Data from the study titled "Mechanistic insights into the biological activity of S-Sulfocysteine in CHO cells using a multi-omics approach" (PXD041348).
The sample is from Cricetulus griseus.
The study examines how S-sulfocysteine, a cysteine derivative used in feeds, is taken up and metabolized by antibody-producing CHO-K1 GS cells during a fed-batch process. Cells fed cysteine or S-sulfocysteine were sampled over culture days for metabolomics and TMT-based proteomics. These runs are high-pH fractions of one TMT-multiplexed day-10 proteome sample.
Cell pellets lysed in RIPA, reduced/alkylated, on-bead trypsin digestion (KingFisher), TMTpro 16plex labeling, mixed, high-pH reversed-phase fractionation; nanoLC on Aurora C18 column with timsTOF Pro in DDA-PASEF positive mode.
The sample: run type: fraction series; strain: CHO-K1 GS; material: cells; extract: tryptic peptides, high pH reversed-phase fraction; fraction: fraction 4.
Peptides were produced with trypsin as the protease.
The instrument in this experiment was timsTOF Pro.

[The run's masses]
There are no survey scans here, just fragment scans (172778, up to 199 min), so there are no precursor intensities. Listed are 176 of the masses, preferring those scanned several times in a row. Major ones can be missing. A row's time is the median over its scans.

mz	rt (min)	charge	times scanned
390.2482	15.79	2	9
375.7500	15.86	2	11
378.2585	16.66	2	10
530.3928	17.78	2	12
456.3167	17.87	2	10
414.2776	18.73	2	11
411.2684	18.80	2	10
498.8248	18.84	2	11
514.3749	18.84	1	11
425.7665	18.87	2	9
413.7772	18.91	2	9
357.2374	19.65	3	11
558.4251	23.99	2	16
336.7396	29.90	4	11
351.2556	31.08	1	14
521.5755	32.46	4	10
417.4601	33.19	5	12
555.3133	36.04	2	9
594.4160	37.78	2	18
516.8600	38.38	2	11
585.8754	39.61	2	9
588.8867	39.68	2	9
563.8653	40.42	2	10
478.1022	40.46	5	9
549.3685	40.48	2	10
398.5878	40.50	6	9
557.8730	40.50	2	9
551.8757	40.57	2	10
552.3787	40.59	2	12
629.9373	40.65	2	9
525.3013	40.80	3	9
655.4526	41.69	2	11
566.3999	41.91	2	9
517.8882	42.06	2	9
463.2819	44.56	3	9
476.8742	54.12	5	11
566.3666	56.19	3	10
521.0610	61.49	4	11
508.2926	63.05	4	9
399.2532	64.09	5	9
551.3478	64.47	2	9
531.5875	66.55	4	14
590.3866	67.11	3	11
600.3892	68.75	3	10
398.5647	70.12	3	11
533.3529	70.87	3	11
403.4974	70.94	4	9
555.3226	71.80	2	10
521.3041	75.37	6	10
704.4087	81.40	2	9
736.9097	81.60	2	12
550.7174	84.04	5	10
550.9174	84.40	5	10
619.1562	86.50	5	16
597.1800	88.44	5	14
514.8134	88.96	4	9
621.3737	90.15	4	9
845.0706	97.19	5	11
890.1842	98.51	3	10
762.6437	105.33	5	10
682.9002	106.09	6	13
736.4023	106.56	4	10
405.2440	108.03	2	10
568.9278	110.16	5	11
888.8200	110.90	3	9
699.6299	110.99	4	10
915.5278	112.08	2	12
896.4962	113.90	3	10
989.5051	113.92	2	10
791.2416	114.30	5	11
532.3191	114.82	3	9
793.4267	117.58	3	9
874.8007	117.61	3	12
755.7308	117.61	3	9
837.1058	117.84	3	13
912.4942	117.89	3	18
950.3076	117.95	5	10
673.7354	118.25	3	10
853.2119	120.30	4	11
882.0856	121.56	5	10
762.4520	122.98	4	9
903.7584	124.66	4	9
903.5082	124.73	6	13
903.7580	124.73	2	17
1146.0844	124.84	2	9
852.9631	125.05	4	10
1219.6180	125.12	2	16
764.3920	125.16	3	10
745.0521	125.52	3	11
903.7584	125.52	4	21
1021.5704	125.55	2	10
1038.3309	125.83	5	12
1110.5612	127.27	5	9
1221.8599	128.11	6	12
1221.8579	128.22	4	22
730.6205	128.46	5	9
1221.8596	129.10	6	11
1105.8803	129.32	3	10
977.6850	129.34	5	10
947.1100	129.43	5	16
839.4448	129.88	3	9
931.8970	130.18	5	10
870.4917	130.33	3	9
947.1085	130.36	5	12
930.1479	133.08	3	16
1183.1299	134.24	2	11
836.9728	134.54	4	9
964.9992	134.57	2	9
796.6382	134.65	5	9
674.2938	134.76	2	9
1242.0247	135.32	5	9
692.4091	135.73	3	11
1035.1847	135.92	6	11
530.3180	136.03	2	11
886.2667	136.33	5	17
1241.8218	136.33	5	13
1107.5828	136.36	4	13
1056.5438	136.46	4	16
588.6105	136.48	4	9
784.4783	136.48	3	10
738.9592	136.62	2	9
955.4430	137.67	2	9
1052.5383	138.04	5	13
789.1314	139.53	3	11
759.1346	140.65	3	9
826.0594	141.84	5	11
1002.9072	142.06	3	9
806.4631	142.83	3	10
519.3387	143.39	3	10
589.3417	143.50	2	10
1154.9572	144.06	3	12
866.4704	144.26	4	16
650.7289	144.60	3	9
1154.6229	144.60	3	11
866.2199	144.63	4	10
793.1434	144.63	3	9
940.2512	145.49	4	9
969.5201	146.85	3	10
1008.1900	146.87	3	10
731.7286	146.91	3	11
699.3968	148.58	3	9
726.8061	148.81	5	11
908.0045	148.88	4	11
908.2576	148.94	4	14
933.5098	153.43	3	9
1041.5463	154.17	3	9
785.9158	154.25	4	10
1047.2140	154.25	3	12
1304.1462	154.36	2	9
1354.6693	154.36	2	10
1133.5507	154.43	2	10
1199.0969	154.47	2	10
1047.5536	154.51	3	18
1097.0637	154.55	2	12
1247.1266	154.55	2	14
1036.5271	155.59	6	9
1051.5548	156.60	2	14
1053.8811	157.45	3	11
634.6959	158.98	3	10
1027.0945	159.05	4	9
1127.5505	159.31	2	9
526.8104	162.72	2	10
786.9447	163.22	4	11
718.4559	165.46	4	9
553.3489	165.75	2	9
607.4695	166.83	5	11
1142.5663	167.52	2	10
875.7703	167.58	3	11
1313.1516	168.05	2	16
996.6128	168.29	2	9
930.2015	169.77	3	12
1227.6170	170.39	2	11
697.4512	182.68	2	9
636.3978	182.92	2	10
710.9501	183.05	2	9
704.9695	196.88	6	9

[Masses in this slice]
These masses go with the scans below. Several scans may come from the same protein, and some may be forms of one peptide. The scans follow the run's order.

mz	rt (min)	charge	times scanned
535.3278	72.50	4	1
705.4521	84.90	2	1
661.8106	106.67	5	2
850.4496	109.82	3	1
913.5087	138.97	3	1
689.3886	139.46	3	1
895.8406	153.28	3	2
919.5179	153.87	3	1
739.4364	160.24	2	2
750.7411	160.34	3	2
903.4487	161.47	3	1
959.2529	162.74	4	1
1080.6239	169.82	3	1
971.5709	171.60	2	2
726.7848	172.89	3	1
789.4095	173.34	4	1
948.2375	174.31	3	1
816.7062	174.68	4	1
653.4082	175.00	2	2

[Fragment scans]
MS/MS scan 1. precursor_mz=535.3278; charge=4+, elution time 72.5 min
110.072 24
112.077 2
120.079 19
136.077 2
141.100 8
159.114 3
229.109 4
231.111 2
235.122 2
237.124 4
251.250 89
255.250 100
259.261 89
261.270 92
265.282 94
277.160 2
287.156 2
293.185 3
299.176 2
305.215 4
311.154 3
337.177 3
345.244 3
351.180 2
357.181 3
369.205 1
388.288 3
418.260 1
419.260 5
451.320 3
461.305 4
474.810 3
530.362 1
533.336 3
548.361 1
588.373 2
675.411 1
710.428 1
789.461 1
ID: [+304.2071]-NPK[+304.2071]PATVFSHK[+304.2071] (good)
Annotation:
110.072 24 immonium H
112.077 2 ?
120.079 19 immonium F
136.077 2 ?
141.100 8 ?
159.114 3 ?
229.109 4 ?
231.111 2 ?
235.122 2 ?
237.124 4 ?
251.250 89 ?
255.250 100 ?
259.261 89 ?
261.270 92 ?
265.282 94 ?
277.160 2 ?
287.156 2 ?
293.185 3 ?
299.176 2 ?
305.215 4 tag ion
311.154 3 ?
337.177 3 ?
345.244 3 ?
351.180 2 ?
357.181 3 ?
369.205 1 ?
388.288 3 ?
418.260 1 ?
419.260 5 b1
451.320 3 y1
461.305 4 ?
474.810 3 b3^2
530.362 1 ?
533.336 3 ?
548.361 1 ?
588.373 2 y2
675.411 1 y3
710.428 1 ?
789.461 1 ?

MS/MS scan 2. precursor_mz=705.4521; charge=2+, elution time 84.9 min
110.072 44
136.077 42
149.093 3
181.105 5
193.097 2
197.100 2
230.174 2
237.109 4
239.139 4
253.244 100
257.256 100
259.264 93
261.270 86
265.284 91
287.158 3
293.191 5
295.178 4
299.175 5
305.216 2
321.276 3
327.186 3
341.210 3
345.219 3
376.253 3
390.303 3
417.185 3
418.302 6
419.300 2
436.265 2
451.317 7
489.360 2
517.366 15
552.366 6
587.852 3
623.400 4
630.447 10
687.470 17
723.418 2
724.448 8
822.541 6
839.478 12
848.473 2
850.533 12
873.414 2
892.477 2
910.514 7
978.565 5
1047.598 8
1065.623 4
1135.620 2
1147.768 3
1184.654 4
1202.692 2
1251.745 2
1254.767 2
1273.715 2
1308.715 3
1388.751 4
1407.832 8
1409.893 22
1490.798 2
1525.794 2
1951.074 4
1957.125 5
ID: [+304.2071]-AVVLSGAGK[+304.2071] (tentative)
Annotation:
110.072 44 ?
136.077 42 ?
149.093 3 ?
181.105 5 ?
193.097 2 ?
197.100 2 ?
230.174 2 ?
237.109 4 ?
239.139 4 ?
253.244 100 ?
257.256 100 ?
259.264 93 ?
261.270 86 ?
265.284 91 ?
287.158 3 ?
293.191 5 ?
295.178 4 ?
299.175 5 ?
305.216 2 tag ion
321.276 3 ?
327.186 3 ?
341.210 3 ?
345.219 3 ?
376.253 3 b1
390.303 3 ?
417.185 3 ?
418.302 6 ?
419.300 2 ?
436.265 2 ?
451.317 7 y1
489.360 2 ?
517.366 15 ?
552.366 6 ?
587.852 3 ?
623.400 4 ?
630.447 10 ?
687.470 17 b4
723.418 2 y5
724.448 8 ?
822.541 6 ?
839.478 12 ?
848.473 2 ?
850.533 12 ?
873.414 2 ?
892.477 2 ?
910.514 7 ?
978.565 5 ?
1047.598 8 ?
1065.623 4 ?
1135.620 2 ?
1147.768 3 ?
1184.654 4 ?
1202.692 2 ?
1251.745 2 ?
1254.767 2 ?
1273.715 2 ?
1308.715 3 ?
1388.751 4 ?
1407.832 8 ?
1409.893 22 precursor
1490.798 2 ?
1525.794 2 ?
1951.074 4 ?
1957.125 5 ?
Another precursor seems to contribute: [+304.2071]-IVIGYQSHADTATK[+304.2071], 3+, precursor 704.74. Ions: 517.366: b2, 552.366: y2, 623.400: y3, 630.447: b3, 724.448: y4, 839.478: y5, 850.533: b5, 910.514: y6, 1065.623: b7, 1202.692: b8, 1273.715: b9, 1388.751: b10

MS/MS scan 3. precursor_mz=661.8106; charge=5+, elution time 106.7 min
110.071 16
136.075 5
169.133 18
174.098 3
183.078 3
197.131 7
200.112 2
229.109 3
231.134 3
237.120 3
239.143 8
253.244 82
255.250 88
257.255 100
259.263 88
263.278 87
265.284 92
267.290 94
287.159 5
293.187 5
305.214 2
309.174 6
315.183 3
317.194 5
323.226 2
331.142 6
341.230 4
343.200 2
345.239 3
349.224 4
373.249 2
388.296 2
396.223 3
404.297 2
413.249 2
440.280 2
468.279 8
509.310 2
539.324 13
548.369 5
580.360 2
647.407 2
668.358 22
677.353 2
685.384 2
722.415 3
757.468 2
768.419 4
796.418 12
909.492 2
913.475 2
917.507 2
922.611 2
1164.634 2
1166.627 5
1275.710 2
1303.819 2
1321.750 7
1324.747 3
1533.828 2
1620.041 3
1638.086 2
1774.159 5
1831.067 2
ID: [+304.2071]-YAEQLPVAQIIHQK[+304.2071]PK[+304.2071]PK[+304.2071] (good)
Annotation:
110.071 16 immonium H
136.075 5 immonium Y
169.133 18 ?
174.098 3 ?
183.078 3 ?
197.131 7 ?
200.112 2 ?
229.109 3 ?
231.134 3 ?
237.120 3 ?
239.143 8 ?
253.244 82 ?
255.250 88 ?
257.255 100 ?
259.263 88 ?
263.278 87 ?
265.284 92 ?
267.290 94 ?
287.159 5 ?
293.187 5 ?
305.214 2 tag ion
309.174 6 ?
315.183 3 ?
317.194 5 ?
323.226 2 ?
331.142 6 ?
341.230 4 ?
343.200 2 ?
345.239 3 ?
349.224 4 ?
373.249 2 ?
388.296 2 ?
396.223 3 ?
404.297 2 ?
413.249 2 ?
440.280 2 a1
468.279 8 b1
509.310 2 ?
539.324 13 ?
548.369 5 y2
580.360 2 ?
647.407 2 ?
668.358 22 b3
677.353 2 ?
685.384 2 ?
722.415 3 ?
757.468 2 ?
768.419 4 a4
796.418 12 b4
909.492 2 b5
913.475 2 ?
917.507 2 ?
922.611 2 ?
1164.634 2 ?
1166.627 5 ?
1275.710 2 ?
1303.819 2 ?
1321.750 7 ?
1324.747 3 ?
1533.828 2 ?
1620.041 3 ?
1638.086 2 y6
1774.159 5 ?
1831.067 2 ?

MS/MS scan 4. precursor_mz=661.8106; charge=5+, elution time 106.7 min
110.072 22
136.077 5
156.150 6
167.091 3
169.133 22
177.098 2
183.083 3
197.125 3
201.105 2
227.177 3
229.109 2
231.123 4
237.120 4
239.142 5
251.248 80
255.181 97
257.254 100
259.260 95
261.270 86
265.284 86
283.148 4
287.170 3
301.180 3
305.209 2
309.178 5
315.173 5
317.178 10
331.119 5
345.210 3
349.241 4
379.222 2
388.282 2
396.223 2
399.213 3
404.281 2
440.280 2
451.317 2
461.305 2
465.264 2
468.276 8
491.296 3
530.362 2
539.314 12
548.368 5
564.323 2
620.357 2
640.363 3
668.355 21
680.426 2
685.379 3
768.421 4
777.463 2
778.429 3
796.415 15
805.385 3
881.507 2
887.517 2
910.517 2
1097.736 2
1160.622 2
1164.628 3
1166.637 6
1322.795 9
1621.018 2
The same precursor as scan 3 and at about the same time. Recurring here: scan 3's b1, b3, b4 and y2.
ID: [+304.2071]-YAEQLPVAQIIHQK[+304.2071]PK[+304.2071]PK[+304.2071] (good)
Annotation:
110.072 22 immonium H
136.077 5 immonium Y
156.150 6 ?
167.091 3 ?
169.133 22 ?
177.098 2 ?
183.083 3 ?
197.125 3 ?
201.105 2 ?
227.177 3 ?
229.109 2 ?
231.123 4 ?
237.120 4 ?
239.142 5 ?
251.248 80 ?
255.181 97 ?
257.254 100 ?
259.260 95 ?
261.270 86 ?
265.284 86 ?
283.148 4 ?
287.170 3 ?
301.180 3 ?
305.209 2 ?
309.178 5 ?
315.173 5 ?
317.178 10 ?
331.119 5 ?
345.210 3 ?
349.241 4 ?
379.222 2 ?
388.282 2 ?
396.223 2 ?
399.213 3 ?
404.281 2 ?
440.280 2 a1
451.317 2 y1
461.305 2 ?
465.264 2 ?
468.276 8 b1
491.296 3 ?
530.362 2 y2-H2O
539.314 12 b2
548.368 5 y2
564.323 2 ?
620.357 2 ?
640.363 3 a3
668.355 21 b3
680.426 2 ?
685.379 3 ?
768.421 4 a4
777.463 2 ?
778.429 3 ?
796.415 15 b4
805.385 3 ?
881.507 2 ?
887.517 2 ?
910.517 2 ?
1097.736 2 ?
1160.622 2 ?
1164.628 3 ?
1166.637 6 ?
1322.795 9 ?
1621.018 2 ?

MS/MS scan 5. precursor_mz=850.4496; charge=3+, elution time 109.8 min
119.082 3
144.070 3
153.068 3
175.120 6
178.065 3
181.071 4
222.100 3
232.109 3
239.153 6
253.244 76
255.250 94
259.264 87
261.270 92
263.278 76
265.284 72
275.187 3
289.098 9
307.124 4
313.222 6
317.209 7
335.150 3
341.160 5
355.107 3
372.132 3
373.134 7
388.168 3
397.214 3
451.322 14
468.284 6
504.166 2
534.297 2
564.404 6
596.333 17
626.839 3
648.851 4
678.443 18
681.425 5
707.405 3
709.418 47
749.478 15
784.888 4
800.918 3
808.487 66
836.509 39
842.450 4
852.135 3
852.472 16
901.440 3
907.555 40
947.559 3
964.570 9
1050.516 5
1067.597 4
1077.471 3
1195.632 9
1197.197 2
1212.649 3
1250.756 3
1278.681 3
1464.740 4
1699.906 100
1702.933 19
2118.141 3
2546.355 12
ID: [+304.2071]-YGALVVC[+57.0215]QTC[+57.0215]EQSANLK[+304.2071] (firm)
Annotation:
119.082 3 ?
144.070 3 ?
153.068 3 ?
175.120 6 ?
178.065 3 ?
181.071 4 ?
222.100 3 ?
232.109 3 ?
239.153 6 ?
253.244 76 ?
255.250 94 ?
259.264 87 ?
261.270 92 ?
263.278 76 ?
265.284 72 ?
275.187 3 ?
289.098 9 ?
307.124 4 ?
313.222 6 ?
317.209 7 ?
335.150 3 ?
341.160 5 ?
355.107 3 ?
372.132 3 ?
373.134 7 ?
388.168 3 ?
397.214 3 ?
451.322 14 y1
468.284 6 b1
504.166 2 ?
534.297 2 ?
564.404 6 y2
596.333 17 b3
626.839 3 ?
648.851 4 ?
678.443 18 y3
681.425 5 a4
707.405 3 ?
709.418 47 b4
749.478 15 y4
784.888 4 ?
800.918 3 ?
808.487 66 b5
836.509 39 y5
842.450 4 ?
852.135 3 ?
852.472 16 ?
901.440 3 ?
907.555 40 b6
947.559 3 y6-NH3
964.570 9 y6
1050.516 5 ?
1067.597 4 b7
1077.471 3 ?
1195.632 9 b8
1197.197 2 ?
1212.649 3 ?
1250.756 3 ?
1278.681 3 b9-H2O
1464.740 4 y10-H2O
1699.906 100 ?
1702.933 19 ?
2118.141 3 ?
2546.355 12 ?

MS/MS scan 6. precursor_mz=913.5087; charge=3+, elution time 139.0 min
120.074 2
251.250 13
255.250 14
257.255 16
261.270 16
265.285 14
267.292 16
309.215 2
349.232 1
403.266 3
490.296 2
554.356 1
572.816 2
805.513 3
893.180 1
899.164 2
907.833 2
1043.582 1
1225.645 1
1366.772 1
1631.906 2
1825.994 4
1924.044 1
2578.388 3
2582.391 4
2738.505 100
ID: [+304.2071]-ANPTQLNTVEFLWDPTK[+304.2071]R (tentative)
Annotation:
120.074 2 ?
251.250 13 ?
255.250 14 ?
257.255 16 ?
261.270 16 ?
265.285 14 ?
267.292 16 ?
309.215 2 ?
349.232 1 ?
403.266 3 y4^2
490.296 2 b2
554.356 1 ?
572.816 2 ?
805.513 3 y4
893.180 1 ?
899.164 2 ?
907.833 2 precursor-NH3^3
1043.582 1 b7
1225.645 1 ?
1366.772 1 y8
1631.906 2 ?
1825.994 4 ?
1924.044 1 ?
2578.388 3 ?
2582.391 4 ?
2738.505 100 precursor

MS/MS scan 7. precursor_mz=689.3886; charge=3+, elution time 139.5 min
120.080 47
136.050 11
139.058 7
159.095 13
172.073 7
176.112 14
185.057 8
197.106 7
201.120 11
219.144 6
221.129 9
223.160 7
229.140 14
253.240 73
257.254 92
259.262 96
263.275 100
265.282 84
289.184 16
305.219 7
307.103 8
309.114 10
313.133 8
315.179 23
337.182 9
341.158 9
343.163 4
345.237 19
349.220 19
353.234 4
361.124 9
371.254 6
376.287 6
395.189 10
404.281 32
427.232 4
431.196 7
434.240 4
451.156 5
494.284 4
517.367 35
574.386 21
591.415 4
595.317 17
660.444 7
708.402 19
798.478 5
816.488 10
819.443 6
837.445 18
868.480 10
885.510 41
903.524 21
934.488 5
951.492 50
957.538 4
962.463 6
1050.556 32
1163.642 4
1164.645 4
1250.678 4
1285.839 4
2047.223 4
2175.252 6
ID: [+304.2071]-VIGNQSLVNELTFTAR (firm)
Annotation:
120.080 47 immonium F
136.050 11 ?
139.058 7 ?
159.095 13 ?
172.073 7 ?
176.112 14 ?
185.057 8 ?
197.106 7 ?
201.120 11 ?
219.144 6 ?
221.129 9 ?
223.160 7 ?
229.140 14 ?
253.240 73 ?
257.254 92 ?
259.262 96 ?
263.275 100 ?
265.282 84 ?
289.184 16 ?
305.219 7 ?
307.103 8 ?
309.114 10 ?
313.133 8 ?
315.179 23 ?
337.182 9 ?
341.158 9 ?
343.163 4 internal VNE
345.237 19 ?
349.220 19 ?
353.234 4 ?
361.124 9 ?
371.254 6 ?
376.287 6 a1
395.189 10 ?
404.281 32 b1
427.232 4 ?
431.196 7 ?
434.240 4 ?
451.156 5 ?
494.284 4 ?
517.367 35 b2
574.386 21 b3
591.415 4 ?
595.317 17 y5
660.444 7 ?
708.402 19 y6
798.478 5 b5-H2O
816.488 10 b5
819.443 6 y7-H2O
837.445 18 y7
868.480 10 ?
885.510 41 b6-H2O
903.524 21 b6
934.488 5 ?
951.492 50 y8
957.538 4 ?
962.463 6 ?
1050.556 32 y9
1163.642 4 y10
1164.645 4 y10 isotope
1250.678 4 y11
1285.839 4 ?
2047.223 4 ?
2175.252 6 ?

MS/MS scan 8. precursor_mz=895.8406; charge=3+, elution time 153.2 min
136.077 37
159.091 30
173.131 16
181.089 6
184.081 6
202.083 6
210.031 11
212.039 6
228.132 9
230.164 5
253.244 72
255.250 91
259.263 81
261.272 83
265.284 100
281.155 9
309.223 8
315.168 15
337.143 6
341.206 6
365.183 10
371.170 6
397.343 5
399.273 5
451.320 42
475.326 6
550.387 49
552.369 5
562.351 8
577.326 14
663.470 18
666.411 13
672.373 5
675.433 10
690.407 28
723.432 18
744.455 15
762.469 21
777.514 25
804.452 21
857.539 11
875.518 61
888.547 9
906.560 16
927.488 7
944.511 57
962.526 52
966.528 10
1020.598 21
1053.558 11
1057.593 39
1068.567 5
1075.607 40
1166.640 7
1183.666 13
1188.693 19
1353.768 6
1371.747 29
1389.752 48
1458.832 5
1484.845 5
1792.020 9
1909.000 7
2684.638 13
ID: [+304.2071]-NGTLNASILNSLYNENLVK[+304.2071] (firm)
Annotation:
136.077 37 immonium Y
159.091 30 ?
173.131 16 ?
181.089 6 ?
184.081 6 ?
202.083 6 internal NS
210.031 11 ?
212.039 6 ?
228.132 9 internal LN
230.164 5 ?
253.244 72 ?
255.250 91 ?
259.263 81 ?
261.272 83 ?
265.284 100 ?
281.155 9 ?
309.223 8 ?
315.168 15 internal LNS
337.143 6 ?
341.206 6 ?
365.183 10 ?
371.170 6 ?
397.343 5 ?
399.273 5 ?
451.320 42 y1
475.326 6 ?
550.387 49 y2
552.369 5 ?
562.351 8 ?
577.326 14 b3
663.470 18 y3
666.411 13 ?
672.373 5 ?
675.433 10 ?
690.407 28 b4
723.432 18 ?
744.455 15 ?
762.469 21 ?
777.514 25 y4
804.452 21 b5
857.539 11 ?
875.518 61 ?
888.547 9 y5-H2O
906.560 16 y5
927.488 7 ?
944.511 57 b7-H2O
962.526 52 b7
966.528 10 ?
1020.598 21 y6
1053.558 11 ?
1057.593 39 b8-H2O
1068.567 5 ?
1075.607 40 b8
1166.640 7 y7-NH3
1183.666 13 y7
1188.693 19 b9
1353.768 6 ?
1371.747 29 b11-H2O
1389.752 48 b11
1458.832 5 ?
1484.845 5 b12-H2O
1792.020 9 ?
1909.000 7 b15
2684.638 13 ?

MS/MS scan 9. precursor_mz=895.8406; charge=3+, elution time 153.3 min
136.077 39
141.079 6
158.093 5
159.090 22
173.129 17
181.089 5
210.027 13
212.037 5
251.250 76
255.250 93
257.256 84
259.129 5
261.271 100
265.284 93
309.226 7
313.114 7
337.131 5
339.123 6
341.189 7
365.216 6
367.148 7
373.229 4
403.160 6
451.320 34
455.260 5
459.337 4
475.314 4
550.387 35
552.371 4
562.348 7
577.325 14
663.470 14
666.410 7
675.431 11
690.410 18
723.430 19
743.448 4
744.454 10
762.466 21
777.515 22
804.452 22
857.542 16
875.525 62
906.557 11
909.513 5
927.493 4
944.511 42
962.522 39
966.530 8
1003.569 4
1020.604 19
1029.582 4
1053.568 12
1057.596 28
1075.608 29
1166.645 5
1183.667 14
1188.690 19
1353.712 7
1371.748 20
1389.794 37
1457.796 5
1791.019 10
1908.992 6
Same precursor as scan 8 and at about the same time. Shared peaks include that scan's b15, y1, y2, y3, y4, y5, y6 and y7.
ID: [+304.2071]-NGTLNASILNSLYNENLVK[+304.2071] (firm)
Annotation:
136.077 39 immonium Y
141.079 6 ?
158.093 5 ?
159.090 22 ?
173.129 17 ?
181.089 5 ?
210.027 13 ?
212.037 5 ?
251.250 76 ?
255.250 93 ?
257.256 84 ?
259.129 5 ?
261.271 100 ?
265.284 93 ?
309.226 7 ?
313.114 7 ?
337.131 5 ?
339.123 6 ?
341.189 7 ?
365.216 6 ?
367.148 7 ?
373.229 4 ?
403.160 6 ?
451.320 34 y1
455.260 5 ?
459.337 4 ?
475.314 4 ?
550.387 35 y2
552.371 4 ?
562.348 7 ?
577.325 14 b3
663.470 14 y3
666.410 7 ?
675.431 11 ?
690.410 18 b4
723.430 19 ?
743.448 4 ?
744.454 10 ?
762.466 21 ?
777.515 22 y4
804.452 22 b5
857.542 16 ?
875.525 62 ?
906.557 11 y5
909.513 5 ?
927.493 4 ?
944.511 42 b7-H2O
962.522 39 b7
966.530 8 ?
1003.569 4 y6-NH3
1020.604 19 y6
1029.582 4 ?
1053.568 12 ?
1057.596 28 b8-H2O
1075.608 29 b8
1166.645 5 y7-NH3
1183.667 14 y7
1188.690 19 b9
1353.712 7 ?
1371.748 20 b11-H2O
1389.794 37 ?
1457.796 5 ?
1791.019 10 ?
1908.992 6 b15

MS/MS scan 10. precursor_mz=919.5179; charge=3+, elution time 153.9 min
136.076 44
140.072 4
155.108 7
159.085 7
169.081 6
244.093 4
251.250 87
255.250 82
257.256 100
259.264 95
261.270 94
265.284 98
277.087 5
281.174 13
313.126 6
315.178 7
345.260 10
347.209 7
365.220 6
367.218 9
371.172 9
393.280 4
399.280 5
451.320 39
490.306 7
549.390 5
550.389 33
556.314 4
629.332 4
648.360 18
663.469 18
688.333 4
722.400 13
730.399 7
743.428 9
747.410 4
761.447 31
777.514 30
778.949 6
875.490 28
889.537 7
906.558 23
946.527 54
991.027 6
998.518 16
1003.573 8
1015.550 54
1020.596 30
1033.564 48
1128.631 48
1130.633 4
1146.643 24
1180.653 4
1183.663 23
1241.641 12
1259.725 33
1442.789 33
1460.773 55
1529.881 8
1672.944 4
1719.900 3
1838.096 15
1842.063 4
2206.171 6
Against scan 8, the neutral mass is about 71.03 Da heavier. The peaks in common include that scan's y1, y2, y3, y4, y5, y6 and y7. Moved by the same mass: scan 8's b3 to 648.360 (b4 here), b4 to 761.447 (b5 here), b5 to 875.490 (b6 here), b7 to 1033.564 (b8 here), b8 to 1146.643 (b9 here).
ID: [+304.2071]-ANGTLNASILNSLYNENLVK[+304.2071] (firm)
Annotation:
136.076 44 immonium Y
140.072 4 ?
155.108 7 ?
159.085 7 ?
169.081 6 ?
244.093 4 internal NE
251.250 87 ?
255.250 82 ?
257.256 100 ?
259.264 95 ?
261.270 94 ?
265.284 98 ?
277.087 5 ?
281.174 13 ?
313.126 6 ?
315.178 7 ?
345.260 10 ?
347.209 7 ?
365.220 6 ?
367.218 9 ?
371.172 9 ?
393.280 4 ?
399.280 5 ?
451.320 39 y1
490.306 7 ?
549.390 5 ?
550.389 33 y2
556.314 4 ?
629.332 4 ?
648.360 18 b4
663.469 18 y3
688.333 4 ?
722.400 13 ?
730.399 7 ?
743.428 9 ?
747.410 4 ?
761.447 31 b5
777.514 30 y4
778.949 6 ?
875.490 28 b6
889.537 7 y5-NH3
906.558 23 y5
946.527 54 b7
991.027 6 ?
998.518 16 ?
1003.573 8 y6-NH3
1015.550 54 b8-H2O
1020.596 30 y6
1033.564 48 b8
1128.631 48 b9-H2O
1130.633 4 ?
1146.643 24 b9
1180.653 4 ?
1183.663 23 y7
1241.641 12 ?
1259.725 33 b10
1442.789 33 b12-H2O
1460.773 55 ?
1529.881 8 ?
1672.944 4 ?
1719.900 3 ?
1838.096 15 ?
1842.063 4 ?
2206.171 6 ?

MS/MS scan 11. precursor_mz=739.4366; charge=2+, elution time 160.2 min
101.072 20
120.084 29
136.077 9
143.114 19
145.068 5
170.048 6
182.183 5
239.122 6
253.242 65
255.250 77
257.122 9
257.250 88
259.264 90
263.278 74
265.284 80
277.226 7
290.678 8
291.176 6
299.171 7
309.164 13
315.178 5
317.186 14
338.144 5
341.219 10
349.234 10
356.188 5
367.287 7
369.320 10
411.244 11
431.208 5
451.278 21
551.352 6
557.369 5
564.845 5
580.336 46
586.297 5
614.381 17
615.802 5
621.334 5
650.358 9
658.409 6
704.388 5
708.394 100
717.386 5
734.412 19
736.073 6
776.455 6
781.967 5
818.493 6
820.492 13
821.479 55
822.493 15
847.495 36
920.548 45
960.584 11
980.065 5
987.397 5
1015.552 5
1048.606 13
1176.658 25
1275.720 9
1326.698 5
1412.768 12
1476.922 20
ID: [+304.2071]-FQQLVQQVAL (firm)
Annotation:
101.072 20 ?
120.084 29 ?
136.077 9 ?
143.114 19 ?
145.068 5 ?
170.048 6 ?
182.183 5 ?
239.122 6 ?
253.242 65 ?
255.250 77 ?
257.122 9 ?
257.250 88 ?
259.264 90 ?
263.278 74 ?
265.284 80 ?
277.226 7 ?
290.678 8 ?
291.176 6 ?
299.171 7 internal QVA
309.164 13 ?
315.178 5 ?
317.186 14 ?
338.144 5 ?
341.219 10 ?
349.234 10 ?
356.188 5 internal VQQ
367.287 7 ?
369.320 10 ?
411.244 11 ?
431.208 5 ?
451.278 21 ?
551.352 6 ?
557.369 5 ?
564.845 5 ?
580.336 46 b2
586.297 5 ?
614.381 17 ?
615.802 5 ?
621.334 5 ?
650.358 9 ?
658.409 6 ?
704.388 5 ?
708.394 100 b3
717.386 5 ?
734.412 19 ?
736.073 6 ?
776.455 6 ?
781.967 5 ?
818.493 6 ?
820.492 13 ?
821.479 55 b4
822.493 15 ?
847.495 36 ?
920.548 45 b5
960.584 11 ?
980.065 5 ?
987.397 5 ?
1015.552 5 ?
1048.606 13 b6
1176.658 25 b7
1275.720 9 b8
1326.698 5 ?
1412.768 12 ?
1476.922 20 ?

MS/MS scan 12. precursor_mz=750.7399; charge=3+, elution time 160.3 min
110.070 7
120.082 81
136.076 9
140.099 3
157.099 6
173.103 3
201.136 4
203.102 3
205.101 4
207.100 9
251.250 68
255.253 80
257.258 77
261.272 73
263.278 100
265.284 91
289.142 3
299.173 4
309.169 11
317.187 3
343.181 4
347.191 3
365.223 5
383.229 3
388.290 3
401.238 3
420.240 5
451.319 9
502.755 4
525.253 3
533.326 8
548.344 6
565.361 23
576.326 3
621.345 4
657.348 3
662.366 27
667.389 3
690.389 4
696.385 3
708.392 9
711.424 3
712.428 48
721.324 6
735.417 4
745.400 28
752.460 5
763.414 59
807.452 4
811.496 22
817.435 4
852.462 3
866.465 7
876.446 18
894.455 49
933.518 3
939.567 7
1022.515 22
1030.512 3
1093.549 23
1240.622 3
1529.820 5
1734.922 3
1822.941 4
ID: [+304.2071]-DLETMQAFAQVFNK[+304.2071] (firm)
Annotation:
110.070 7 ?
120.082 81 immonium F
136.076 9 ?
140.099 3 ?
157.099 6 ?
173.103 3 ?
201.136 4 ?
203.102 3 ?
205.101 4 ?
207.100 9 ?
251.250 68 ?
255.253 80 ?
257.258 77 ?
261.272 73 ?
263.278 100 ?
265.284 91 ?
289.142 3 ?
299.173 4 internal AQV
309.169 11 ?
317.187 3 ?
343.181 4 ?
347.191 3 ?
365.223 5 ?
383.229 3 ?
388.290 3 ?
401.238 3 ?
420.240 5 b1
451.319 9 y1
502.755 4 ?
525.253 3 ?
533.326 8 b2
548.344 6 ?
565.361 23 y2
576.326 3 ?
621.345 4 ?
657.348 3 ?
662.366 27 b3
667.389 3 ?
690.389 4 ?
696.385 3 ?
708.392 9 ?
711.424 3 ?
712.428 48 y3
721.324 6 ?
735.417 4 a4
745.400 28 b4-H2O
752.460 5 ?
763.414 59 b4
807.452 4 ?
811.496 22 y4
817.435 4 ?
852.462 3 ?
866.465 7 a5
876.446 18 b5-H2O
894.455 49 b5
933.518 3 ?
939.567 7 ?
1022.515 22 b6
1030.512 3 ?
1093.549 23 b7
1240.622 3 b8
1529.820 5 ?
1734.922 3 ?
1822.941 4 ?

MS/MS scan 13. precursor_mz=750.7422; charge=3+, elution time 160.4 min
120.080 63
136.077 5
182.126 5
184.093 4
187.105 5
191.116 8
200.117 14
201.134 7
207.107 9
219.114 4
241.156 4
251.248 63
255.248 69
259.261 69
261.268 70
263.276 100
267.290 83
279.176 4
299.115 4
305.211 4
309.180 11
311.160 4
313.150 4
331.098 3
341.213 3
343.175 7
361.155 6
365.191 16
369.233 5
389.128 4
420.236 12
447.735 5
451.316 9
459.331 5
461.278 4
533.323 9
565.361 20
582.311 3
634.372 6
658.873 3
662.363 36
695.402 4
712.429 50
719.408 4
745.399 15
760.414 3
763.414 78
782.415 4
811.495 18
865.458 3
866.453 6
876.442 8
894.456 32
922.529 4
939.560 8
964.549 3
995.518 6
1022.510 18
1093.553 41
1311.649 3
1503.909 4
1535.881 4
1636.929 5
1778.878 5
Same precursor as scan 12 and at about the same time. Shared peaks include scan 12's b4, b5, b6, b7, y1, y2, y3 and y4.
ID: [+304.2071]-DLETMQAFAQVFNK[+304.2071] (firm)
Annotation:
120.080 63 immonium F
136.077 5 ?
182.126 5 ?
184.093 4 ?
187.105 5 ?
191.116 8 ?
200.117 14 ?
201.134 7 ?
207.107 9 ?
219.114 4 ?
241.156 4 ?
251.248 63 ?
255.248 69 ?
259.261 69 ?
261.268 70 ?
263.276 100 ?
267.290 83 ?
279.176 4 ?
299.115 4 ?
305.211 4 tag ion
309.180 11 ?
311.160 4 ?
313.150 4 ?
331.098 3 ?
341.213 3 ?
343.175 7 ?
361.155 6 internal TMQ
365.191 16 ?
369.233 5 ?
389.128 4 ?
420.236 12 b1
447.735 5 ?
451.316 9 y1
459.331 5 ?
461.278 4 ?
533.323 9 b2
565.361 20 y2
582.311 3 ?
634.372 6 a3
658.873 3 ?
662.363 36 b3
695.402 4 y3-NH3
712.429 50 y3
719.408 4 ?
745.399 15 b4-H2O
760.414 3 ?
763.414 78 b4
782.415 4 ?
811.495 18 y4
865.458 3 ?
866.453 6 a5
876.442 8 b5-H2O
894.456 32 b5
922.529 4 y5-NH3
939.560 8 y5
964.549 3 ?
995.518 6 ?
1022.510 18 b6
1093.553 41 b7
1311.649 3 b9
1503.909 4 ?
1535.881 4 ?
1636.929 5 ?
1778.878 5 ?

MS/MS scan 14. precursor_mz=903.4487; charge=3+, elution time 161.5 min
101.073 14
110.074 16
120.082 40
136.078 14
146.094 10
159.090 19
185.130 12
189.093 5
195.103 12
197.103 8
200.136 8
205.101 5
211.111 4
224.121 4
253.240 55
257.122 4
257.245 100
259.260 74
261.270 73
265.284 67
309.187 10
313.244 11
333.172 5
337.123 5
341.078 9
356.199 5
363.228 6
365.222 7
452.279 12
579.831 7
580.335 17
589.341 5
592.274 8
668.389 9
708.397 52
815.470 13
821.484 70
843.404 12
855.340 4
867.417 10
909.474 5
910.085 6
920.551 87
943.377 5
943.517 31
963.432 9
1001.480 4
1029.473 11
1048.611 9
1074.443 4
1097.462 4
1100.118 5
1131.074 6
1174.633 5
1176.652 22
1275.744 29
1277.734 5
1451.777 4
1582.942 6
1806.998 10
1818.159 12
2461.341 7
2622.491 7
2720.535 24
Compared with scan 11, the neutral mass is about 1230.47 Da heavier. The peaks in common include scan 11's b2, b3, b4, b5, b6, b7 and b8.
ID: [+304.2071]-FQQLVQQVALGTMSHC[+57.0215]QSLND (good)
Annotation:
101.073 14 ?
110.074 16 immonium H
120.082 40 immonium F
136.078 14 ?
146.094 10 ?
159.090 19 ?
185.130 12 ?
189.093 5 ?
195.103 12 ?
197.103 8 ?
200.136 8 ?
205.101 5 ?
211.111 4 ?
224.121 4 ?
253.240 55 ?
257.122 4 ?
257.245 100 ?
259.260 74 ?
261.270 73 ?
265.284 67 ?
309.187 10 ?
313.244 11 ?
333.172 5 ?
337.123 5 ?
341.078 9 ?
356.199 5 ?
363.228 6 ?
365.222 7 ?
452.279 12 b1
579.831 7 ?
580.335 17 b2
589.341 5 ?
592.274 8 ?
668.389 9 ?
708.397 52 b3
815.470 13 ?
821.484 70 b4
843.404 12 ?
855.340 4 y7-H2O
867.417 10 ?
909.474 5 ?
910.085 6 ?
920.551 87 b5
943.377 5 ?
943.517 31 ?
963.432 9 ?
1001.480 4 ?
1029.473 11 ?
1048.611 9 b6
1074.443 4 ?
1097.462 4 ?
1100.118 5 ?
1131.074 6 b17^2
1174.633 5 ?
1176.652 22 b7
1275.744 29 b8
1277.734 5 ?
1451.777 4 ?
1582.942 6 ?
1806.998 10 ?
1818.159 12 ?
2461.341 7 ?
2622.491 7 ?
2720.535 24 ?

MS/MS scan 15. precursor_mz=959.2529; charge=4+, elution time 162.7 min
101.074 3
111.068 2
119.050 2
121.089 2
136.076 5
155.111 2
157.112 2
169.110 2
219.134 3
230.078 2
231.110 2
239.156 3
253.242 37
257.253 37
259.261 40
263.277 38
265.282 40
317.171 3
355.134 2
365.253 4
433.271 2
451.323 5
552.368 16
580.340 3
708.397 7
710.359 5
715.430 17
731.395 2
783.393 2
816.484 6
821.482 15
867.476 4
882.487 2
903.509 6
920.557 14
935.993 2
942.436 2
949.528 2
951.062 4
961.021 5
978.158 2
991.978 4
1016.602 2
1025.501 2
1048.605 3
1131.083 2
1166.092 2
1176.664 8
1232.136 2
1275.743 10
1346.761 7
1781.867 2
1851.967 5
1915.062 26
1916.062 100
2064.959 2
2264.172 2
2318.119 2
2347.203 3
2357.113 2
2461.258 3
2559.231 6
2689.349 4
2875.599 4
Compared with scan 14, the neutral mass is about 1125.66 Da heavier. The peaks in common include that scan's b2, b3, b4, b5, b6, b7, b8 and b17^2.
ID: [+304.2071]-FQQLVQQVALGTMSHC[+57.0215]QSLNDQLSTYTK[+304.2071] (firm)
Annotation:
101.074 3 ?
111.068 2 ?
119.050 2 ?
121.089 2 ?
136.076 5 immonium Y
155.111 2 ?
157.112 2 ?
169.110 2 ?
219.134 3 ?
230.078 2 ?
231.110 2 ?
239.156 3 ?
253.242 37 ?
257.253 37 ?
259.261 40 ?
263.277 38 ?
265.282 40 ?
317.171 3 ?
355.134 2 ?
365.253 4 ?
433.271 2 ?
451.323 5 y1
552.368 16 y2
580.340 3 b2
708.397 7 b3
710.359 5 ?
715.430 17 y3
731.395 2 ?
783.393 2 ?
816.484 6 y4
821.482 15 b4
867.476 4 ?
882.487 2 ?
903.509 6 y5
920.557 14 b5
935.993 2 ?
942.436 2 ?
949.528 2 ?
951.062 4 ?
961.021 5 ?
978.158 2 ?
991.978 4 ?
1016.602 2 y6
1025.501 2 ?
1048.605 3 b6
1131.083 2 b17^2
1166.092 2 b18-NH3^2
1176.664 8 b7
1232.136 2 ?
1275.743 10 b8
1346.761 7 b9
1781.867 2 ?
1851.967 5 ?
1915.062 26 ?
1916.062 100 ?
2064.959 2 ?
2264.172 2 ?
2318.119 2 y17
2347.203 3 ?
2357.113 2 y18-H2O
2461.258 3 b19
2559.231 6 y20
2689.349 4 ?
2875.599 4 ?

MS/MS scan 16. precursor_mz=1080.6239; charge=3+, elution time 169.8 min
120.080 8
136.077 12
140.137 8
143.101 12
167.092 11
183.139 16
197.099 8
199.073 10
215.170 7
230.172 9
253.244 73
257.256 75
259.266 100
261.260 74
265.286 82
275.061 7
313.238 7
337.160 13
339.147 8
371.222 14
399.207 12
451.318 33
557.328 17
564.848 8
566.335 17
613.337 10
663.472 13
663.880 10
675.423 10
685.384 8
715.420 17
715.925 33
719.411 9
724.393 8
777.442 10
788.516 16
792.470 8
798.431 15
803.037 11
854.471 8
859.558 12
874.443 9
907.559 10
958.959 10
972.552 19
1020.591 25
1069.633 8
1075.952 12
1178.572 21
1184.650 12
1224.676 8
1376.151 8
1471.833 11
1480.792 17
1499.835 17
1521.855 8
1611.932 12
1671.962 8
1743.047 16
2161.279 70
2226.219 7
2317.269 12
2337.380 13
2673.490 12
Compared with scan 10, the neutral mass is about 483.32 Da heavier. Shared peaks include that scan's y1, y3 and y6. Moved by the same mass: scan 10's b10 to 1743.047 (b15 here).
ID: [+304.2071]-TGVLLANGTLNASILNSLYNENLVK[+304.2071] (good)
Annotation:
120.080 8 ?
136.077 12 immonium Y
140.137 8 ?
143.101 12 ?
167.092 11 ?
183.139 16 ?
197.099 8 ?
199.073 10 ?
215.170 7 ?
230.172 9 ?
253.244 73 ?
257.256 75 ?
259.266 100 ?
261.260 74 ?
265.286 82 ?
275.061 7 ?
313.238 7 ?
337.160 13 ?
339.147 8 ?
371.222 14 ?
399.207 12 ?
451.318 33 y1
557.328 17 ?
564.848 8 ?
566.335 17 ?
613.337 10 ?
663.472 13 y3
663.880 10 ?
675.423 10 b4
685.384 8 ?
715.420 17 ?
715.925 33 ?
719.411 9 ?
724.393 8 ?
777.442 10 ?
788.516 16 b5
792.470 8 ?
798.431 15 ?
803.037 11 ?
854.471 8 ?
859.558 12 b6
874.443 9 ?
907.559 10 ?
958.959 10 ?
972.552 19 ?
1020.591 25 y6
1069.633 8 ?
1075.952 12 ?
1178.572 21 ?
1184.650 12 ?
1224.676 8 ?
1376.151 8 ?
1471.833 11 ?
1480.792 17 y10-NH3
1499.835 17 b13-NH3
1521.855 8 ?
1611.932 12 b14-H2O
1671.962 8 ?
1743.047 16 b15
2161.279 70 ?
2226.219 7 ?
2317.269 12 b20-NH3
2337.380 13 ?
2673.490 12 b23-NH3

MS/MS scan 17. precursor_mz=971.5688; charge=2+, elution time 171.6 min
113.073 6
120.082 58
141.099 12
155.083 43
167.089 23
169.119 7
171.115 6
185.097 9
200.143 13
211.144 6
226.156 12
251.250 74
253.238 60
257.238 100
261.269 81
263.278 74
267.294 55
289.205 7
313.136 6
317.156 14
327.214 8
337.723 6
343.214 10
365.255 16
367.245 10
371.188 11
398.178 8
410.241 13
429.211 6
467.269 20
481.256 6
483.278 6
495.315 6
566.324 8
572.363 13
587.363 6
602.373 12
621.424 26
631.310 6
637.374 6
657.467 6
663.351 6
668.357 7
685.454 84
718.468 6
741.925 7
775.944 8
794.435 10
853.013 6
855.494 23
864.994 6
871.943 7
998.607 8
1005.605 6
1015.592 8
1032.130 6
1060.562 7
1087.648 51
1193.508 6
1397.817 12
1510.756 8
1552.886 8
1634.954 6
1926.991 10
ID: not identified

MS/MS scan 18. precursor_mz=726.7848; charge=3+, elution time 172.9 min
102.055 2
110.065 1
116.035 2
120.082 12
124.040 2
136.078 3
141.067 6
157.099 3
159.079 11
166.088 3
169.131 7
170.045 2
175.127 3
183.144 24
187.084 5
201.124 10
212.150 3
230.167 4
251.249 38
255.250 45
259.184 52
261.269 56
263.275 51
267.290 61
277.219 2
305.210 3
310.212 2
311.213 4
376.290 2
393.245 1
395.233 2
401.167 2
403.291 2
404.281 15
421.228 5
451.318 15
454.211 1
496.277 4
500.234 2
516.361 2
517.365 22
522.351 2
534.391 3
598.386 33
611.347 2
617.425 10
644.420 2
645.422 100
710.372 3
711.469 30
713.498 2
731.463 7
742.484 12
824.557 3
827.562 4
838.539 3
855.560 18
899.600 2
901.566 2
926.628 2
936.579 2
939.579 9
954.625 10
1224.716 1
ID: [+304.2071]-VLQPLVGEVDILFK[+304.2071] (firm)
Annotation:
102.055 2 immonium E
110.065 1 ?
116.035 2 ?
120.082 12 immonium F
124.040 2 ?
136.078 3 ?
141.067 6 ?
157.099 3 ?
159.079 11 ?
166.088 3 ?
169.131 7 ?
170.045 2 ?
175.127 3 ?
183.144 24 ?
187.084 5 ?
201.124 10 ?
212.150 3 ?
230.167 4 ?
251.249 38 ?
255.250 45 ?
259.184 52 ?
261.269 56 ?
263.275 51 ?
267.290 61 ?
277.219 2 ?
305.210 3 ?
310.212 2 internal PLV
311.213 4 ?
376.290 2 a1
393.245 1 ?
395.233 2 ?
401.167 2 internal GEVD
403.291 2 ?
404.281 15 b1
421.228 5 ?
451.318 15 y1
454.211 1 ?
496.277 4 internal PLVGE
500.234 2 ?
516.361 2 ?
517.365 22 b2
522.351 2 ?
534.391 3 ?
598.386 33 y2
611.347 2 ?
617.425 10 a3
644.420 2 ?
645.422 100 b3
710.372 3 ?
711.469 30 y3
713.498 2 ?
731.463 7 ?
742.484 12 ?
824.557 3 y4
827.562 4 a5
838.539 3 b5-NH3
855.560 18 b5
899.600 2 ?
901.566 2 ?
926.628 2 a6
936.579 2 ?
939.579 9 y5
954.625 10 b6
1224.716 1 y8

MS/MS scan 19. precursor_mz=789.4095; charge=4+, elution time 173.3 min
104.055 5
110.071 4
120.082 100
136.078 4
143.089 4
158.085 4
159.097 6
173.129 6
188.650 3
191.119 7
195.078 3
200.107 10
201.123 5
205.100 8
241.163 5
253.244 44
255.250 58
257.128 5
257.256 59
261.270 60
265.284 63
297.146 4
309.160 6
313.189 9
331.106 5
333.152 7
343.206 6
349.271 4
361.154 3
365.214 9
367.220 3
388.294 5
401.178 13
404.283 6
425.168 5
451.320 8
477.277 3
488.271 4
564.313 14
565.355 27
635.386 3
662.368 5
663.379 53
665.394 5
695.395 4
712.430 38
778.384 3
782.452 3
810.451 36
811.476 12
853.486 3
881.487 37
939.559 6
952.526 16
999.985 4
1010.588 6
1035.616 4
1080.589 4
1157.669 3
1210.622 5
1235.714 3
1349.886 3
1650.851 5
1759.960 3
Compared with scan 13, this peptide measures about 904.40 Da heavier. Shared peaks include that scan's y1, y3 and y5.
ID: [+304.2071]-VC[+57.0215]VFAAQEDLETMQAFAQVFNK[+304.2071] (firm)
Annotation:
104.055 5 immonium M
110.071 4 ?
120.082 100 immonium F
136.078 4 ?
143.089 4 ?
158.085 4 ?
159.097 6 ?
173.129 6 ?
188.650 3 ?
191.119 7 ?
195.078 3 ?
200.107 10 ?
201.123 5 ?
205.100 8 ?
241.163 5 ?
253.244 44 ?
255.250 58 ?
257.128 5 ?
257.256 59 ?
261.270 60 ?
265.284 63 ?
297.146 4 ?
309.160 6 ?
313.189 9 ?
331.106 5 ?
333.152 7 ?
343.206 6 ?
349.271 4 ?
361.154 3 internal TMQ
365.214 9 ?
367.220 3 ?
388.294 5 ?
401.178 13 ?
404.283 6 b1
425.168 5 ?
451.320 8 y1
477.277 3 ?
488.271 4 ?
564.313 14 b2
565.355 27 ?
635.386 3 a3
662.368 5 ?
663.379 53 b3
665.394 5 ?
695.395 4 ?
712.430 38 y3
778.384 3 ?
782.452 3 a4
810.451 36 b4
811.476 12 ?
853.486 3 ?
881.487 37 b5
939.559 6 y5
952.526 16 b6
999.985 4 ?
1010.588 6 y6
1035.616 4 ?
1080.589 4 b7
1157.669 3 y7
1210.622 5 ?
1235.714 3 ?
1349.886 3 ?
1650.851 5 ?
1759.960 3 ?

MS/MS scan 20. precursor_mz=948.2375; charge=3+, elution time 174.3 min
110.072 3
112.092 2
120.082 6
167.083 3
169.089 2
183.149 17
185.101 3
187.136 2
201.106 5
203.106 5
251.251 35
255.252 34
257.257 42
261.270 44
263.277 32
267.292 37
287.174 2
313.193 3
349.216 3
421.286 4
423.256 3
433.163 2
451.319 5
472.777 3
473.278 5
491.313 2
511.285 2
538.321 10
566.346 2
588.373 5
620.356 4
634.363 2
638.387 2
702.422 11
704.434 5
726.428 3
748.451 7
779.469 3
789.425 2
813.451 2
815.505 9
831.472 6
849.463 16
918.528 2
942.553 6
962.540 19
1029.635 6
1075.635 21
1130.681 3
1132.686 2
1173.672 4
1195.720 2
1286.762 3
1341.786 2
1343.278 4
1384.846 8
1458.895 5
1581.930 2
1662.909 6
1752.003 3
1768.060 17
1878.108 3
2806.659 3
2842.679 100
ID: [+304.2071]-SVEQTLLPLVSQITTLINHK[+304.2071] (firm)
Annotation:
110.072 3 immonium H
112.092 2 ?
120.082 6 ?
167.083 3 ?
169.089 2 ?
183.149 17 ?
185.101 3 ?
187.136 2 ?
201.106 5 ?
203.106 5 ?
251.251 35 ?
255.252 34 ?
257.257 42 ?
261.270 44 ?
263.277 32 ?
267.292 37 ?
287.174 2 ?
313.193 3 ?
349.216 3 ?
421.286 4 ?
423.256 3 ?
433.163 2 ?
451.319 5 y1
472.777 3 ?
473.278 5 ?
491.313 2 b2
511.285 2 ?
538.321 10 ?
566.346 2 ?
588.373 5 y2
620.356 4 b3
634.363 2 ?
638.387 2 internal PLVSQI
702.422 11 y3
704.434 5 ?
726.428 3 ?
748.451 7 ?
779.469 3 y11^2
789.425 2 ?
813.451 2 ?
815.505 9 y4
831.472 6 ?
849.463 16 b5
918.528 2 ?
942.553 6 precursor-NH3^3
962.540 19 b6
1029.635 6 y6
1075.635 21 b7
1130.681 3 y7
1132.686 2 ?
1173.672 4 ?
1195.720 2 ?
1286.762 3 ?
1341.786 2 ?
1343.278 4 ?
1384.846 8 b10
1458.895 5 ?
1581.930 2 b12-H2O
1662.909 6 ?
1752.003 3 ?
1768.060 17 y13
1878.108 3 ?
2806.659 3 ?
2842.679 100 precursor

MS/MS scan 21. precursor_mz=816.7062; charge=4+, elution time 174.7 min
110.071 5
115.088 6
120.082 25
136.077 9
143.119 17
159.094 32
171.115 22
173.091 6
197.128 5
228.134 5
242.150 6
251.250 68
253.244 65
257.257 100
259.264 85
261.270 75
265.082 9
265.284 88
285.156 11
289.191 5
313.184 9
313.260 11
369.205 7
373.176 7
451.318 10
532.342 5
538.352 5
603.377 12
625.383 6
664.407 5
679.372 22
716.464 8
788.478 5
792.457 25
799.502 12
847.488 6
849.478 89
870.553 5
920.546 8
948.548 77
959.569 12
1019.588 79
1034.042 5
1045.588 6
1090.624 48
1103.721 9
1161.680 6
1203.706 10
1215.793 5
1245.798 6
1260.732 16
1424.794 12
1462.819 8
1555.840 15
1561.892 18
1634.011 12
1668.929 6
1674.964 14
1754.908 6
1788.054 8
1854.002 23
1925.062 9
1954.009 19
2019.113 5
ID: [+304.2071]-VFPDK[+304.2071]DNM[+15.9949]LN[-17.0265]AAFALAAEISSK[+304.2071] (speculative) or [+304.2071]-TPASTK[+304.2071]TIHTNFSSGVGTAATSSK[+304.2071] (speculative)
The fragments do not clearly separate these candidates.
Annotation (best match):
110.071 5 ?
115.088 6 ?
120.082 25 immonium F
136.077 9 ?
143.119 17 ?
159.094 32 ?
171.115 22 ?
173.091 6 ?
197.128 5 ?
228.134 5 ?
242.150 6 ?
251.250 68 ?
253.244 65 ?
257.257 100 ?
259.264 85 ?
261.270 75 ?
265.082 9 ?
265.284 88 ?
285.156 11 ?
289.191 5 ?
313.184 9 ?
313.260 11 ?
369.205 7 ?
373.176 7 ?
451.318 10 y1
532.342 5 ?
538.352 5 y2
603.377 12 ?
625.383 6 y3
664.407 5 ?
679.372 22 ?
716.464 8 ?
788.478 5 ?
792.457 25 ?
799.502 12 ?
847.488 6 ?
849.478 89 ?
870.553 5 ?
920.546 8 y6-H2O
948.548 77 ?
959.569 12 ?
1019.588 79 ?
1034.042 5 ?
1045.588 6 ?
1090.624 48 ?
1103.721 9 ?
1161.680 6 ?
1203.706 10 ?
1215.793 5 ?
1245.798 6 ?
1260.732 16 ?
1424.794 12 b7
1462.819 8 ?
1555.840 15 ?
1561.892 18 ?
1634.011 12 ?
1668.929 6 ?
1674.964 14 ?
1754.908 6 ?
1788.054 8 ?
1854.002 23 ?
1925.062 9 ?
1954.009 19 y16
2019.113 5 ?

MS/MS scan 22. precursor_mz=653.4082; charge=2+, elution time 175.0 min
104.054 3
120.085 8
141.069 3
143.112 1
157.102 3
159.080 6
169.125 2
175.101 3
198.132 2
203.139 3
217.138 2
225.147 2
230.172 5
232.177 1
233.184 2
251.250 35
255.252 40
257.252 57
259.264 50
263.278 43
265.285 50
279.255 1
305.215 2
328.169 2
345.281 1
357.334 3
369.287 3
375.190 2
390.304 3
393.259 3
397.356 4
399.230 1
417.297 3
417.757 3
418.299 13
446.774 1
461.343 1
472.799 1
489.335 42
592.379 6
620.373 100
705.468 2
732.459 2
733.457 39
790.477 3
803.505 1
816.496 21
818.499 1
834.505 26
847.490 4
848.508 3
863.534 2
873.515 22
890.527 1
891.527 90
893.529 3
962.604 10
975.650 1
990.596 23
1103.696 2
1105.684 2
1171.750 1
ID: [+304.2071]-LAMLTGVLLA (firm)
Annotation:
104.054 3 immonium M
120.085 8 ?
141.069 3 ?
143.112 1 ?
157.102 3 ?
159.080 6 ?
169.125 2 ?
175.101 3 ?
198.132 2 ?
203.139 3 y2
217.138 2 ?
225.147 2 ?
230.172 5 ?
232.177 1 ?
233.184 2 ?
251.250 35 ?
255.252 40 ?
257.252 57 ?
259.264 50 ?
263.278 43 ?
265.285 50 ?
279.255 1 ?
305.215 2 tag ion
328.169 2 ?
345.281 1 ?
357.334 3 ?
369.287 3 ?
375.190 2 ?
390.304 3 a1
393.259 3 ?
397.356 4 ?
399.230 1 ?
417.297 3 ?
417.757 3 ?
418.299 13 b1
446.774 1 ?
461.343 1 a2
472.799 1 ?
489.335 42 b2
592.379 6 a3
620.373 100 b3
705.468 2 a4
732.459 2 ?
733.457 39 b4
790.477 3 ?
803.505 1 ?
816.496 21 b5-H2O
818.499 1 ?
834.505 26 b5
847.490 4 ?
848.508 3 ?
863.534 2 a6
873.515 22 b6-H2O
890.527 1 ?
891.527 90 b6
893.529 3 ?
962.604 10 a7
975.650 1 ?
990.596 23 b7
1103.696 2 ?
1105.684 2 ?
1171.750 1 ?

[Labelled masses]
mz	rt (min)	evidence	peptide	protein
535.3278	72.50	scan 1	[+304.2071]-NPK[+304.2071]PATVFSHK[+304.2071]	Pigk
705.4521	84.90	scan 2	[+304.2071]-AVVLSGAGK[+304.2071] (only a guess)	Ech1, if the peptide is right
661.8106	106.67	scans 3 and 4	[+304.2071]-YAEQLPVAQIIHQK[+304.2071]PK[+304.2071]PK[+304.2071]	Pigk
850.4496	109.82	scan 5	[+304.2071]-YGALVVC[+57.0215]QTC[+57.0215]EQSANLK[+304.2071]	Tsfm
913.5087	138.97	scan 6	[+304.2071]-ANPTQLNTVEFLWDPTK[+304.2071]R (uncertain)	Tfcp2, if the peptide is right
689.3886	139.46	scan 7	[+304.2071]-VIGNQSLVNELTFTAR	Ech1
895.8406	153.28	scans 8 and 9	[+304.2071]-NGTLNASILNSLYNENLVK[+304.2071]	Basic leucine zipper and W2 domains 1 (A0A8C2MGW4)
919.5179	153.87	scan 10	[+304.2071]-ANGTLNASILNSLYNENLVK[+304.2071]	Basic leucine zipper and W2 domains 1 (A0A8C2MGW4)
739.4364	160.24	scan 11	[+304.2071]-FQQLVQQVAL	Tsfm
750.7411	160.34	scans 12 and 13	[+304.2071]-DLETMQAFAQVFNK[+304.2071]	Basic leucine zipper and W2 domains 1 (A0A8C2MGW4)
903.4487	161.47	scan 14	[+304.2071]-FQQLVQQVALGTMSHC[+57.0215]QSLND	Tsfm
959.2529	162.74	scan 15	[+304.2071]-FQQLVQQVALGTMSHC[+57.0215]QSLNDQLSTYTK[+304.2071]	Tsfm
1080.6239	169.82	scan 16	[+304.2071]-TGVLLANGTLNASILNSLYNENLVK[+304.2071]	Basic leucine zipper and W2 domains 1 (A0A8C2MGW4)
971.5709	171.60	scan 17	unknown	-
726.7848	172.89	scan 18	[+304.2071]-VLQPLVGEVDILFK[+304.2071]	Alcam
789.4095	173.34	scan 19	[+304.2071]-VC[+57.0215]VFAAQEDLETMQAFAQVFNK[+304.2071]	Basic leucine zipper and W2 domains 1 (A0A8C2MGW4)
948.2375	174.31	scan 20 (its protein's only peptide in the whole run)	[+304.2071]-SVEQTLLPLVSQITTLINHK[+304.2071]	Ctnnal1 (rests on one peptide)
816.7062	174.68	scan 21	[+304.2071]-VFPDK[+304.2071]DNM[+15.9949]LN[-17.0265]AAFALAAEISSK[+304.2071] (only a guess)	Ech1, if the peptide is right
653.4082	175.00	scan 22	[+304.2071]-LAMLTGVLLA	Basic leucine zipper and W2 domains 1 (A0A8C2MGW4)

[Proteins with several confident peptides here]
- Scans 1, 3 and 4: 2 peptides of GPI-anchor transamidase (Pigk, A0A8C2LJB6). These scans cover residues 96-106 and 345-362 of its 395 residues.
- Scans 5, 11, 14 and 15: 4 peptides of Elongation factor Ts, mitochondrial (Tsfm, G3HW62). These scans cover residues 133-160 and 233-249 of its 326 residues.
- Scans 8, 9, 10, 12, 13, 16, 19 and 22: 6 peptides of Basic leucine zipper and W2 domains 1 (A0A8C2MGW4). These scans cover residues 127-148 and 182-210 of its 451 residues.